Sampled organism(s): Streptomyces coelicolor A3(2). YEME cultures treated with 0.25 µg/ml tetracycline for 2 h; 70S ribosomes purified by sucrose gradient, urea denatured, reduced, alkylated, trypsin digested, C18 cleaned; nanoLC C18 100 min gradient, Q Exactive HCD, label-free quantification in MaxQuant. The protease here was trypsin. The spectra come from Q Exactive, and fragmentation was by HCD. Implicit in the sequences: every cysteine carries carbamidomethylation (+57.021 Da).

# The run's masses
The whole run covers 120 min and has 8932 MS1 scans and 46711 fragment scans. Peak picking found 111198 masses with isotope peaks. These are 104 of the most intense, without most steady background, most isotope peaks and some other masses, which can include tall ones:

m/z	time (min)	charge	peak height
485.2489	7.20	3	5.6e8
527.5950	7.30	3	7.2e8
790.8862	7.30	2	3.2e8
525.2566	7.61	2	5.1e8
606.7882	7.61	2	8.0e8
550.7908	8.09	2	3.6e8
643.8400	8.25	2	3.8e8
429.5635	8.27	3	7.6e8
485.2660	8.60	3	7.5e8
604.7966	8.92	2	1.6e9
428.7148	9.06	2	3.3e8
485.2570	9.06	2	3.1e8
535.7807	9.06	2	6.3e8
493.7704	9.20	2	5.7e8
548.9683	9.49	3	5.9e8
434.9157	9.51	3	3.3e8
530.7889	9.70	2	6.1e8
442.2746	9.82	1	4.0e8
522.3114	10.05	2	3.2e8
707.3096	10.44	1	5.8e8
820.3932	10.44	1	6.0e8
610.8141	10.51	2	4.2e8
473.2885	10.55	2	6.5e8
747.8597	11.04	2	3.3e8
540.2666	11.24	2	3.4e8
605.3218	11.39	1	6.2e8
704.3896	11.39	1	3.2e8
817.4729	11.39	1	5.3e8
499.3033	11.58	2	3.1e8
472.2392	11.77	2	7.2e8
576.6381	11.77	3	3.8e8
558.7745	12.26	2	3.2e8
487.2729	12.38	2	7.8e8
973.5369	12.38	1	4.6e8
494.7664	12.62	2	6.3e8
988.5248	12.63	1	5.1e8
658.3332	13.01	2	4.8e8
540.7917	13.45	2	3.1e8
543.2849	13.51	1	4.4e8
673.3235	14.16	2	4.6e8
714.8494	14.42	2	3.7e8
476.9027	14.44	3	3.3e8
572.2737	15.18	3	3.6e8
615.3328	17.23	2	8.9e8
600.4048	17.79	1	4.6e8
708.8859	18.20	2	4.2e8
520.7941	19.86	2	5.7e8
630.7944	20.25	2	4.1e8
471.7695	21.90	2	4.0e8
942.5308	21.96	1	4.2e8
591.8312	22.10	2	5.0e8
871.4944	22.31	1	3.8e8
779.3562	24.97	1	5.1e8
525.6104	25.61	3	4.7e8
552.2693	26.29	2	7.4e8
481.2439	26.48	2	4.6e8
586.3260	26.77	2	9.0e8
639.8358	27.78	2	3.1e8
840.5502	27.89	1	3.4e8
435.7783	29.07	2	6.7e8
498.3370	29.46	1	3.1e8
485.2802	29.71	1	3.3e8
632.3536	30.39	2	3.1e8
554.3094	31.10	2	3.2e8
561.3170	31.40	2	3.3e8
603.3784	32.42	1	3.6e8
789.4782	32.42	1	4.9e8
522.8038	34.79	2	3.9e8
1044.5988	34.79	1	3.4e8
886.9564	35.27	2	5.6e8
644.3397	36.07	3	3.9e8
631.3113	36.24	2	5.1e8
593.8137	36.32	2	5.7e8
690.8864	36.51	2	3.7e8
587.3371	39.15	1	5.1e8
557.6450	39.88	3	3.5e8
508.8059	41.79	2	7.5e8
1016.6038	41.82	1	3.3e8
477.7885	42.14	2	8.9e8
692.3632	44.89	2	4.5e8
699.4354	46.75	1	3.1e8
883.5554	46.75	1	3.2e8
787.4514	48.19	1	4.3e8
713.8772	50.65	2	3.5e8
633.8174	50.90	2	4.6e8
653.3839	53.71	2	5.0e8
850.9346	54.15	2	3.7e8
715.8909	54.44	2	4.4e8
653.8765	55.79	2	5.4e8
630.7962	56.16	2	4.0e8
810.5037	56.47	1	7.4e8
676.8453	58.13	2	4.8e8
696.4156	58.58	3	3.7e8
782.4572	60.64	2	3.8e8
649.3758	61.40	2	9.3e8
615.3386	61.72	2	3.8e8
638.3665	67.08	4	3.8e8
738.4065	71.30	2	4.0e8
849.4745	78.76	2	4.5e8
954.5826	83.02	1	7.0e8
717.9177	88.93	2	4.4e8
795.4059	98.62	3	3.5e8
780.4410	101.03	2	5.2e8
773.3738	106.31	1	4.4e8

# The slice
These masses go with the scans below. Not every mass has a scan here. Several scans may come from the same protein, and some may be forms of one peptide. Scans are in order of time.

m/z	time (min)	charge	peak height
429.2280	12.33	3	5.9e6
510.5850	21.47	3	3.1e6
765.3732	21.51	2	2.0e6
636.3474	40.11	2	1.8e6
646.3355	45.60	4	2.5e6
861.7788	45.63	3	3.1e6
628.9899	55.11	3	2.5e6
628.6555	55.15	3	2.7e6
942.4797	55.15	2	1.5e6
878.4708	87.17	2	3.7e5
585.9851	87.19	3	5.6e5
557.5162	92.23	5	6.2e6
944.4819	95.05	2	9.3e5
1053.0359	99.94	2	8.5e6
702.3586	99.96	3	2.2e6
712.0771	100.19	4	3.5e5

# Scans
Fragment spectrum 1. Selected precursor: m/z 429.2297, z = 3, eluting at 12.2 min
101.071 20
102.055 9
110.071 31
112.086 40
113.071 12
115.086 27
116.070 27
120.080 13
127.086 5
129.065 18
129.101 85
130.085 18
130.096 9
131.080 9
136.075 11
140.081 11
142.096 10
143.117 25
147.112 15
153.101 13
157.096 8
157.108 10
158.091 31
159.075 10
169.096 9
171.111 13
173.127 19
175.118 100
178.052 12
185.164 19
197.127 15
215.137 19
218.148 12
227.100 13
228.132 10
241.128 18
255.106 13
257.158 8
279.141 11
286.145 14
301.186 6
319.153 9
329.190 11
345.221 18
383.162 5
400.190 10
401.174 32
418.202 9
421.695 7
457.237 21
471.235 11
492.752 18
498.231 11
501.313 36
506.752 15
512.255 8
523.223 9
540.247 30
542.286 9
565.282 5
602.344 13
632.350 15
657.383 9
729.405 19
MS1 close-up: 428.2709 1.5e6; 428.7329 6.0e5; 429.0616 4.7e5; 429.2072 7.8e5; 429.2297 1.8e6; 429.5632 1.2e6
Peak assignments: {"y1 +R": 175.12, "y3 +AV": 345.22, "y5 +GV": 501.31, "y6 +M": 632.35, "y7 +P": 729.41, "y10++ +EDR": 565.28, "b2 +RE": 286.15, "b3 +D": 401.17, "b4++ +R": 279.14, "b7++ +PMG": 421.70, "b8++ +V": 471.24, "b9++ +A": 506.75, "y1-H2O": 157.11, "y1-NH3": 158.09, "y2-NH3": 257.16, "b3-H2O": 383.16, "b4-NH3": 540.25, "b5-NH3++": 319.15, "b9-NH3++": 498.23, "int(GVA)": 228.13, "imm. E": 102.06, "imm. R-NH3": 112.09}
Interpretation: REDRPMGVAVR
Match confidence: high, 99%

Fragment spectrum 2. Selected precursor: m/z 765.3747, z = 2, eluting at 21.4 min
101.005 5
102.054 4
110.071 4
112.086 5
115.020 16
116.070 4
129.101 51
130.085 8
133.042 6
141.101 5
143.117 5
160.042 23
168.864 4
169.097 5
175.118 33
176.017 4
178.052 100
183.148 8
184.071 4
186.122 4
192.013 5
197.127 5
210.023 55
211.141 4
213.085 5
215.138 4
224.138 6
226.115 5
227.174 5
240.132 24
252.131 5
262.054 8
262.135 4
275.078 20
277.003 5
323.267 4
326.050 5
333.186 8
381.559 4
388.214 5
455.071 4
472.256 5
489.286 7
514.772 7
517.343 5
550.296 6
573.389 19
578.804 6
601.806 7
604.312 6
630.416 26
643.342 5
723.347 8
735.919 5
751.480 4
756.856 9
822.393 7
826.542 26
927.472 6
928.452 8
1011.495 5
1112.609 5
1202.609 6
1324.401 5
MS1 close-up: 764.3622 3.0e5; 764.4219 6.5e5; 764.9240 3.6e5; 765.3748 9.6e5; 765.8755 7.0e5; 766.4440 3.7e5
Peak assignments: {"y1 +R": 175.12, "y3 +TG": 333.19, "y4 +R": 489.29, "y5 +D": 604.31, "y9++": 514.77, "y10++ +A": 550.30, "y11++ +G": 578.80, "b2 +CN": 275.08, "y4-NH3": 472.26, "a1": 133.04, "prec-NH3++": 756.86, "imm. R-NH3": 112.09}
Interpretation: CNVGAPIVDDRTGR
Match confidence: high, 99%

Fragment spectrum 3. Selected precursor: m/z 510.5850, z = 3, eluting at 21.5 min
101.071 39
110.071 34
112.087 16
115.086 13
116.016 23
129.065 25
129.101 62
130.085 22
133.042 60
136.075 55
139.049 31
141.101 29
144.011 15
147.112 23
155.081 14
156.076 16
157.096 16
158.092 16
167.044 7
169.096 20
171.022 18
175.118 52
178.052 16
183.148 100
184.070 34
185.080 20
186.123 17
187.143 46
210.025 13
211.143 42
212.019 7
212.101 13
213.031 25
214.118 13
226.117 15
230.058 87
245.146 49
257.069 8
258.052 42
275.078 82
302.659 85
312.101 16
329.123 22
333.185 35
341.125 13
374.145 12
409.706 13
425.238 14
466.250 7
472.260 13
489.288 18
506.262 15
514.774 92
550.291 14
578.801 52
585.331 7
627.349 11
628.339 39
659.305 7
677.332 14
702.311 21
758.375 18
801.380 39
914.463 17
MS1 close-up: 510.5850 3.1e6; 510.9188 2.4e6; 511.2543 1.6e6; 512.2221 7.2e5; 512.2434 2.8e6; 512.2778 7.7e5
Same neutral mass as scan 2, in a different charge state and at about the same time. The peaks in common include scan 2's b2, y1, y3, y4, y9++, y10++ and y11++.
Peak assignments: {"y1 +R": 175.12, "y3 +TG": 333.19, "y4 +R": 489.29, "y4++": 245.15, "y5++ +D": 302.66, "y7++ +VD": 409.71, "y8++ +I": 466.25, "y9++ +P": 514.77, "y10++ +A": 550.29, "y11++ +G": 578.80, "y12++ +V": 628.34, "b2 +CN": 275.08, "b3 +V": 374.15, "y1-NH3": 158.09, "y4-NH3": 472.26, "y6-NH3": 702.31, "y7-NH3": 801.38, "y8-NH3": 914.46, "y9-NH3++": 506.26, "b2-H2O": 257.07, "b2-NH3": 258.05, "a1": 133.04, "int(GA-CO)": 101.07, "int(GA)": 129.07, "int(VG-CO)": 129.10, "int(AP-CO)": 141.10, "int(VG)": 157.10, "int(AP)": 169.10, "int(PI-CO)": 183.15, "int(NV-CO)": 186.12, "int(PI)": 211.14, "int(NV)": 214.12, "int(GAP)": 226.12, "int(PIVD)": 425.24, "imm. R-NH3": 112.09}
Interpretation: CNVGAPIVDDRTGR
Match confidence: high, 99%

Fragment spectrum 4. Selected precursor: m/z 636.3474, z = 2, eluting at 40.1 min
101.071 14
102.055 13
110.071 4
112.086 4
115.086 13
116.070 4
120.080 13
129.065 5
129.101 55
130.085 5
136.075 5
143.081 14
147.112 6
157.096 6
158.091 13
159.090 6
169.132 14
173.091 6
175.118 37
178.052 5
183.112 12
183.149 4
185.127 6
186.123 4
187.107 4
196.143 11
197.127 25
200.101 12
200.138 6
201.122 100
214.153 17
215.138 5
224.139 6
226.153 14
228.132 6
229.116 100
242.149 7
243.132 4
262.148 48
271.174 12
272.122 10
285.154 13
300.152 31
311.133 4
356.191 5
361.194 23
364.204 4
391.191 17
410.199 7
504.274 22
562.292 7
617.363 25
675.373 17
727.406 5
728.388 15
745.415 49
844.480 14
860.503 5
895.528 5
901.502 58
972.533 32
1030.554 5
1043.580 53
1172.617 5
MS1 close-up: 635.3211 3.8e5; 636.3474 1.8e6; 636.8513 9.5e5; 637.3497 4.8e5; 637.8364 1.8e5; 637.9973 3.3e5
Peak assignments: {"y1 +R": 175.12, "y2 +S": 262.15, "y3 +E": 391.19, "y4 +I": 504.27, "y5 +I": 617.36, "y6 +Q": 745.42, "y7 +V": 844.48, "y8 +G": 901.50, "y9 +A": 972.53, "y10 +A": 1043.58, "y11 +E": 1172.62, "b2 +VE": 229.12, "b3 +A": 300.15, "y1-NH3": 158.09, "y6-H2O": 727.41, "y6-NH3": 728.39, "y6-H2O++": 364.20, "b5-H2O": 410.20, "a2": 201.12, "int(AA-CO)": 115.09, "int(AG)": 129.07, "int(GV-CO)": 129.10, "int(AA)": 143.08, "int(GV)": 157.10, "int(AAG)": 200.10, "int(VQ-CO)": 200.14, "int(QI-CO)": 214.15, "int(IE-CO)": 215.14, "int(VQ)": 228.13, "int(QI)": 242.15, "int(IE)": 243.13, "int(EAA)": 272.12, "int(GVQ)": 285.15, "int(AGVQ)": 356.19, "imm. Q": 101.07, "imm. E": 102.06, "imm. R-NH3": 112.09}
Interpretation: VEAAGVQIIESR
Match confidence: high, 99%

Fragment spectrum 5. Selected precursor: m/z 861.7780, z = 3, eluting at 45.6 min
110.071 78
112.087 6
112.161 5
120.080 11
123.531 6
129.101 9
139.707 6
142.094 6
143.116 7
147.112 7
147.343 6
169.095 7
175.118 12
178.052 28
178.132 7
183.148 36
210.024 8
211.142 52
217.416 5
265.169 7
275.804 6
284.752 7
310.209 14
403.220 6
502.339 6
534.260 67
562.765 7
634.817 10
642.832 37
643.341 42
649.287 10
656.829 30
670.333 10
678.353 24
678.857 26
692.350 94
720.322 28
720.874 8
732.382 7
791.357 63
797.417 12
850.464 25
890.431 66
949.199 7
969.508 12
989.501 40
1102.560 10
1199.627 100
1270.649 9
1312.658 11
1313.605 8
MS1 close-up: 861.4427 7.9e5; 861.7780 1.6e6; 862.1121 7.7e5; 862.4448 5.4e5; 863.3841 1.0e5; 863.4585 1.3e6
Peak assignments: {"y1 +R": 175.12, "y5": 534.26, "y6 +D": 649.29, "y7 +A": 720.32, "y8 +A": 791.36, "y9 +V": 890.43, "y10 +V": 989.50, "y12 +PL": 1199.63, "b11": 1312.66, "b11++": 656.83, "b12++ +A": 692.35, "b14++ +PL": 797.42, "a2": 143.12, "int(AP)": 169.10, "int(PL-CO)": 183.15, "int(PL)": 211.14, "int(PLV)": 310.21, "imm. H": 110.07, "imm. R-NH3": 112.09, "imm. F": 120.08}
Interpretation: LGEDKREVTFHAPLVVAADGNSTR at M+1
Match confidence: fairly high, 90%

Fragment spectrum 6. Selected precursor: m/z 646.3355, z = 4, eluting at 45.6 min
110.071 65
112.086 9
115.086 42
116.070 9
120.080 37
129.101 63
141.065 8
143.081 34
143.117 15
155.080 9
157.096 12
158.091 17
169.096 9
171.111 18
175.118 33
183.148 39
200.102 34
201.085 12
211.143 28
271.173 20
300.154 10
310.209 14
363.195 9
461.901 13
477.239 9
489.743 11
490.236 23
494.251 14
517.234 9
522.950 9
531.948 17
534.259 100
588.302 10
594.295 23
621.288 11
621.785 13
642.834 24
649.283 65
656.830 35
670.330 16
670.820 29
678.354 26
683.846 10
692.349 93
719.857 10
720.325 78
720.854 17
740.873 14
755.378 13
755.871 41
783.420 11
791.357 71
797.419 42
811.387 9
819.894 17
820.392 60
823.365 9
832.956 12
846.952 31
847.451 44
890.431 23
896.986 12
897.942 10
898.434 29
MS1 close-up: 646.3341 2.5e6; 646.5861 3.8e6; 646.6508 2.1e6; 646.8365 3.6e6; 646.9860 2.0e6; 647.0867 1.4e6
Peak assignments: {"y1 +R": 175.12, "y3 +ST": 363.20, "y4 +N": 477.24, "y5 +G": 534.26, "y6 +D": 649.28, "y7 +A": 720.33, "y8 +A": 791.36, "y9 +V": 890.43, "b2 +LG": 171.11, "b3 +E": 300.15, "b10++": 588.30, "b11++ +H": 656.83, "b12++ +A": 692.35, "b12+++": 461.90, "b13++ +P": 740.87, "b13+++": 494.25, "b14++ +L": 797.42, "b14+++": 531.95, "b15++ +V": 846.95, "y1-NH3": 158.09, "y5-NH3": 517.23, "b7-NH3": 811.39, "a2": 143.12, "int(AA-CO)": 115.09, "int(AA)": 143.08, "int(AP)": 169.10, "int(PL-CO)": 183.15, "int(PL)": 211.14, "int(PLV)": 310.21, "imm. H": 110.07, "imm. R-NH3": 112.09, "imm. F": 120.08, "b15++ isotope": 847.45}
Interpretation: LGEDKREVTFHAPLVVAADGNSTR
Match confidence: high, 99%

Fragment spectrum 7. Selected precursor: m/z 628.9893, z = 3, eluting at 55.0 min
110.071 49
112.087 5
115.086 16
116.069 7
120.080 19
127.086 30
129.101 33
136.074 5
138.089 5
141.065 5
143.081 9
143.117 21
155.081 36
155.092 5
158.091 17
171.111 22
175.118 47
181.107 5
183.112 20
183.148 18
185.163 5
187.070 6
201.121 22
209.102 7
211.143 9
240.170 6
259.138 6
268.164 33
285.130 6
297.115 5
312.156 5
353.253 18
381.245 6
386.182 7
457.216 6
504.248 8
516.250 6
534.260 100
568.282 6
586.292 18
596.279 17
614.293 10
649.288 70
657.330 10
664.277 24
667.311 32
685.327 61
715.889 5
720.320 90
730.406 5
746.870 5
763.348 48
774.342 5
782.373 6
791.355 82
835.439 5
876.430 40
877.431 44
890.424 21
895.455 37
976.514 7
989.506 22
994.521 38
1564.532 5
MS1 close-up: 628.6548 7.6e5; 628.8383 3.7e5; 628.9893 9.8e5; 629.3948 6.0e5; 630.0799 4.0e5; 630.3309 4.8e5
Peak assignments: {"y1 +R": 175.12, "y5": 534.26, "y6 +D": 649.29, "y7 +A": 720.32, "y8 +A": 791.36, "y9 +V": 890.42, "y10 +V": 989.51, "b5": 614.29, "b6 +A": 685.33, "b7 +P": 782.37, "b8 +L": 895.46, "b9 +V": 994.52, "y1-NH3": 158.09, "y2-NH3": 259.14, "y5-H2O": 516.25, "y8-NH3": 774.34, "b3-H2O": 312.16, "b5-H2O": 596.28, "b6-H2O": 667.31, "b9-H2O": 976.51, "a2": 201.12, "a5": 586.29, "a6": 657.33, "int(AA-CO)": 115.09, "int(AA)": 143.08, "int(VA-CO)": 143.12, "int(VA)": 171.11, "int(HA-CO)": 181.11, "int(PL-CO)": 183.15, "int(AD)": 187.07, "int(HA)": 209.10, "int(PL)": 211.14, "int(FH)": 285.13, "int(APLV)": 381.25, "int(TFH)": 386.18, "int(TFHA)": 457.22, "imm. H": 110.07, "imm. R-NH3": 112.09, "imm. F": 120.08}
Interpretation: EVTFHAPLVVAADGNSTR at M+1
Match confidence: high, 99%

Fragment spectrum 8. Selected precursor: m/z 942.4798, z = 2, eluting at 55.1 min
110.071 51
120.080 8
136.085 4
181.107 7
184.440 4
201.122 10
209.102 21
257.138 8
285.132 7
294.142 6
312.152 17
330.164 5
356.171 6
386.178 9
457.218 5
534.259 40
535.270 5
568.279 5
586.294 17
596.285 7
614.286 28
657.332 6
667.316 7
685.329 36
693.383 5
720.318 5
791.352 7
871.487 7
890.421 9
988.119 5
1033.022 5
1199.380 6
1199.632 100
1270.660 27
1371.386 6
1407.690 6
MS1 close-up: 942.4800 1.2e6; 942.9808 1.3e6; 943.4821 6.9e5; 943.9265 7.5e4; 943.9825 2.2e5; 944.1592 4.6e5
Compared with scan 6, the neutral mass is about 698.37 Da lighter. Recurring here: that scan's y5, y7, y8 and y9.
Peak assignments: {"y5": 534.26, "y7 +AD": 720.32, "y8 +A": 791.35, "y9 +V": 890.42, "y12 +PLV": 1199.63, "y13 +A": 1270.66, "b3 +EVT": 330.16, "b5 +FH": 614.29, "b6 +A": 685.33, "b14": 1407.69, "b3-H2O": 312.15, "b5-H2O": 596.29, "b6-H2O": 667.32, "a2": 201.12, "a5": 586.29, "a6": 657.33, "int(HA-CO)": 181.11, "int(HA)": 209.10, "int(FH-CO)": 257.14, "int(FH)": 285.13, "int(TFH)": 386.18, "imm. H": 110.07, "imm. F": 120.08}
Interpretation: EVTFHAPLVVAADGNSTR
Match confidence: fairly high, 90%

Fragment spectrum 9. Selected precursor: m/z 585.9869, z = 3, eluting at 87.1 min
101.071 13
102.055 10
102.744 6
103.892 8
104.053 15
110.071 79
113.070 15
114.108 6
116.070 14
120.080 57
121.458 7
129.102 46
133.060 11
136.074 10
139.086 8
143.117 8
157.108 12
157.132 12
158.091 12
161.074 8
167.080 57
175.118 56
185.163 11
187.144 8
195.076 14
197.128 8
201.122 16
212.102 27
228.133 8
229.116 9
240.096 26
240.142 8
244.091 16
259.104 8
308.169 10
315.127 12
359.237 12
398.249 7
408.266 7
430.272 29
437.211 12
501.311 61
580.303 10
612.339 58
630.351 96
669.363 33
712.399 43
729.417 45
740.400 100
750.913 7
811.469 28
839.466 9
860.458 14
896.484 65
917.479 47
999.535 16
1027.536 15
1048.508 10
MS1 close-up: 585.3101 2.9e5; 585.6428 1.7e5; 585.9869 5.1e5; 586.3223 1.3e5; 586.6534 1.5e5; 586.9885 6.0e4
Peak assignments: {"y1 +R": 175.12, "y3 +LA": 359.24, "y4 +A": 430.27, "y5 +A": 501.31, "y6 +E": 630.35, "y7 +V": 729.42, "y8 +M": 860.46, "y9 +G": 917.48, "b3 +RQI": 398.25, "b5 +VD": 612.34, "b6 +G": 669.36, "b7 +A": 740.40, "b8 +V": 839.47, "b9 +G": 896.48, "b10 +M": 1027.54, "y1-H2O": 157.11, "y1-NH3": 158.09, "y7-NH3": 712.40, "a8": 811.47, "a10": 999.54, "prec-NH3+++": 580.30, "int(VE-CO)": 201.12, "int(GAV)": 228.13, "int(VE)": 229.12, "int(DGA)": 244.09, "imm. Q": 101.07, "imm. E": 102.06, "imm. M": 104.05}
Interpretation: RQIVDGAVGMVEAALAR
Match confidence: high, 99%

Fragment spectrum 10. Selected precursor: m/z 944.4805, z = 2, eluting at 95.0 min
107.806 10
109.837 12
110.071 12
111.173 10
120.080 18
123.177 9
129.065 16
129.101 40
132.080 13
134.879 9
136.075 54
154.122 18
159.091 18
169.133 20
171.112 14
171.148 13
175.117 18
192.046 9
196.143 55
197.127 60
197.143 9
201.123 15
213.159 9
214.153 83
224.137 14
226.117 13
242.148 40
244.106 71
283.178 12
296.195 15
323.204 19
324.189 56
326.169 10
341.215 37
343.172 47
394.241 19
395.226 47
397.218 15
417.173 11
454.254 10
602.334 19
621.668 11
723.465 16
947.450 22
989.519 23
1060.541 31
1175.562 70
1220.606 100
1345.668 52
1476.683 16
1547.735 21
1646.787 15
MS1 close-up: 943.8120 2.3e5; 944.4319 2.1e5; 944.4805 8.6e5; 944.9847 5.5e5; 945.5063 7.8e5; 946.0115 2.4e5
Peak assignments: {"y1 +R": 175.12, "y5": 602.33, "y8 +SEE": 947.45, "y9 +I": 1060.54, "y10 +D": 1175.56, "y12 +GI": 1345.67, "y13 +M": 1476.68, "y14 +A": 1547.74, "y15 +V": 1646.79, "b2 +QL": 242.15, "b3 +V": 341.22, "b2-H2O": 224.14, "b3-H2O": 323.20, "b3-NH3": 324.19, "b4-H2O": 394.24, "b4-NH3": 395.23, "a2": 214.15, "int(AG)": 129.07, "int(VA)": 171.11, "int(IS)": 201.12, "int(LV)": 213.16, "int(GW)": 244.11, "int(MGID)": 417.17, "imm. W": 159.09}
Interpretation: QLVAMGIDISEEAGWLR
Match confidence: high, 99%

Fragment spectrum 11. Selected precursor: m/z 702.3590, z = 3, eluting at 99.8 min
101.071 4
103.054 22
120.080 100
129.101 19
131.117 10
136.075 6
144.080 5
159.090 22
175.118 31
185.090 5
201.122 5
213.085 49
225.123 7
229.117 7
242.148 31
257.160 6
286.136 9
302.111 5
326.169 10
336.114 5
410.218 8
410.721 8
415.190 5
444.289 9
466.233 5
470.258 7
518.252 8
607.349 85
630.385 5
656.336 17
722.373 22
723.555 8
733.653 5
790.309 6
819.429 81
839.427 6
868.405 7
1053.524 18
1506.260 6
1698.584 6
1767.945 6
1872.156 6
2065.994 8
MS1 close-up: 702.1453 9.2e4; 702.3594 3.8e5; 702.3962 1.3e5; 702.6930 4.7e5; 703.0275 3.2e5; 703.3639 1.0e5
Peak assignments: {"y1 +R": 175.12, "y4 +GLV": 444.29, "y5 +Y": 607.35, "y6 +D": 722.37, "y7 +P": 819.43, "y7++": 410.22, "y9 +SF": 1053.52, "b2 +LQ": 242.15, "b4 +LD": 470.26, "b5 +W": 656.34, "b7 +PD": 868.41, "y2-NH3": 257.16, "b2-NH3": 225.12, "int(PD-CO)": 185.09, "int(LD-CO)": 201.12, "int(PD)": 213.09, "int(LD)": 229.12, "int(DW)": 302.11, "int(PDL)": 326.17, "int(DYG)": 336.11, "imm. Q": 101.07, "imm. F": 120.08, "imm. Y": 136.08, "imm. W": 159.09, "y7++ isotope": 410.72}
Interpretation: LQLDWPDLASFPDYGLVR
Match confidence: high, 99%

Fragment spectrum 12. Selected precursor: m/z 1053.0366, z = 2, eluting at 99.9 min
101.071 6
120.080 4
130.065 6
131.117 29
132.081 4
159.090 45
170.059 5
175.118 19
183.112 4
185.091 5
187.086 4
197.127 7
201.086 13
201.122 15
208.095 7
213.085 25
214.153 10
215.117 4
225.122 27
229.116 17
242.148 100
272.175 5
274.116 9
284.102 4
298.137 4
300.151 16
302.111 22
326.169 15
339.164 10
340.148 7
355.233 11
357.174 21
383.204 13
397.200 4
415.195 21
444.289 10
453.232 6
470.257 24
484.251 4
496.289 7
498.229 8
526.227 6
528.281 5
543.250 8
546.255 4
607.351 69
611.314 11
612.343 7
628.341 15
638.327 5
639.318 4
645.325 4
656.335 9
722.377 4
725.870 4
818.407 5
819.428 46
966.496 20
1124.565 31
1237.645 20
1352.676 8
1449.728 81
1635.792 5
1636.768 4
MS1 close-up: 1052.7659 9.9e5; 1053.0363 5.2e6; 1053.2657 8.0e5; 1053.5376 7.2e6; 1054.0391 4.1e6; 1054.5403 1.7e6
The same neutral mass as scan 11, in a different charge state and at about the same time. Recurring here: scan 11's b2, b4, b5, y1, y4, y5, y6 and y7.
Peak assignments: {"y1 +R": 175.12, "y4 +GLV": 444.29, "y5 +Y": 607.35, "y6 +D": 722.38, "y7 +P": 819.43, "y8 +F": 966.50, "y10 +AS": 1124.57, "y11 +L": 1237.65, "y12 +D": 1352.68, "y13 +P": 1449.73, "y14 +W": 1635.79, "y14++": 818.41, "b2 +LQ": 242.15, "b3 +L": 355.23, "b4 +D": 470.26, "b5 +W": 656.34, "b2-NH3": 225.12, "b4-NH3": 453.23, "b5-H2O": 638.33, "a2": 214.15, "a5": 628.34, "int(PD-CO)": 185.09, "int(LD-CO)": 201.12, "int(PD)": 213.09, "int(LD)": 229.12, "int(DW-CO)": 274.12, "int(DLA)": 300.15, "int(DW)": 302.11, "int(PDL)": 326.17, "int(QLD)": 357.17, "int(LDW)": 415.20, "int(QLDW)": 543.25, "int(PDYGL)": 546.26, "imm. Q": 101.07, "imm. F": 120.08, "imm. W": 159.09}
Interpretation: LQLDWPDLASFPDYGLVR
Match confidence: high, 99%

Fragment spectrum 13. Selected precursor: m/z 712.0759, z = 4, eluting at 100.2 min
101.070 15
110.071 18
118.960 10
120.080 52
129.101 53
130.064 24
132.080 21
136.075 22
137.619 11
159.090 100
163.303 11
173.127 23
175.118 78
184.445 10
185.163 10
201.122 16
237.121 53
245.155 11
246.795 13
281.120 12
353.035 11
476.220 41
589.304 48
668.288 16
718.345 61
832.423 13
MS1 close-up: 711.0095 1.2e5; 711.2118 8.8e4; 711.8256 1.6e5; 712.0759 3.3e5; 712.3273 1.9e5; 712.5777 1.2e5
Peak assignments: {"y1 +R": 175.12, "y3 +WD": 476.22, "y4 +L": 589.30, "y5 +E": 718.35, "a2": 237.12, "imm. H": 110.07, "imm. F": 120.08, "imm. Y": 136.08, "imm. W": 159.09}
Interpretation: TYFTSPRHDDDYLESWLELWDR at M+1
Match confidence: low, 60%
Competing matches: another sequence or form (low, 40%)

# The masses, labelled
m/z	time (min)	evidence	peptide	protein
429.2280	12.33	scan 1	REDRPMGVAVR	Electron transfer oxidoreductase (Q9XAQ1)
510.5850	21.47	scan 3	CNVGAPIVDDRTGR	Electron transfer oxidoreductase (Q9XAQ1)
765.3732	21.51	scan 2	CNVGAPIVDDRTGR	Electron transfer oxidoreductase (Q9XAQ1)
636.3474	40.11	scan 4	VEAAGVQIIESR	f42a
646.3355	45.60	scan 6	LGEDKREVTFHAPLVVAADGNSTR	Electron transfer oxidoreductase (Q9XAQ1)
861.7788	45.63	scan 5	LGEDKREVTFHAPLVVAADGNSTR at M+1	Electron transfer oxidoreductase (Q9XAQ1)
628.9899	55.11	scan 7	EVTFHAPLVVAADGNSTR at M+1	Electron transfer oxidoreductase (Q9XAQ1)
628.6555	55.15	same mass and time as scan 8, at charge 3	EVTFHAPLVVAADGNSTR	Electron transfer oxidoreductase (Q9XAQ1)
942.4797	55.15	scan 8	EVTFHAPLVVAADGNSTR	Electron transfer oxidoreductase (Q9XAQ1)
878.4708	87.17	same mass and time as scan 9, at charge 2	RQIVDGAVGMVEAALAR	f42a
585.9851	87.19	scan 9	RQIVDGAVGMVEAALAR	f42a
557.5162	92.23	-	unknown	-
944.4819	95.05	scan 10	QLVAMGIDISEEAGWLR	Electron transfer oxidoreductase (Q9XAQ1)
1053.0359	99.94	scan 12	LQLDWPDLASFPDYGLVR	Electron transfer oxidoreductase (Q9XAQ1)
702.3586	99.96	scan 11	LQLDWPDLASFPDYGLVR	Electron transfer oxidoreductase (Q9XAQ1)
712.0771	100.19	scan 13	TYFTSPRHDDDYLESWLELWDR at M+1 (uncertain)	Electron transfer oxidoreductase (Q9XAQ1), if the peptide is right

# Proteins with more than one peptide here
- Scans 1, 2, 3, 5, 6, 7, 8, 10, 11 and 12: 6 peptides of Electron transfer oxidoreductase (SCO4559, Q9XAQ1). These scans cover residues 63-79, 92-109, 133-146, 154-177 and 187-197 of its 430 residues. Scan 13 may belong here too.
- Scans 4 and 9: 2 peptides of F42a (f42a, Q9KIM1). These scans cover residues 215-226 and 254-270 of its 312 residues.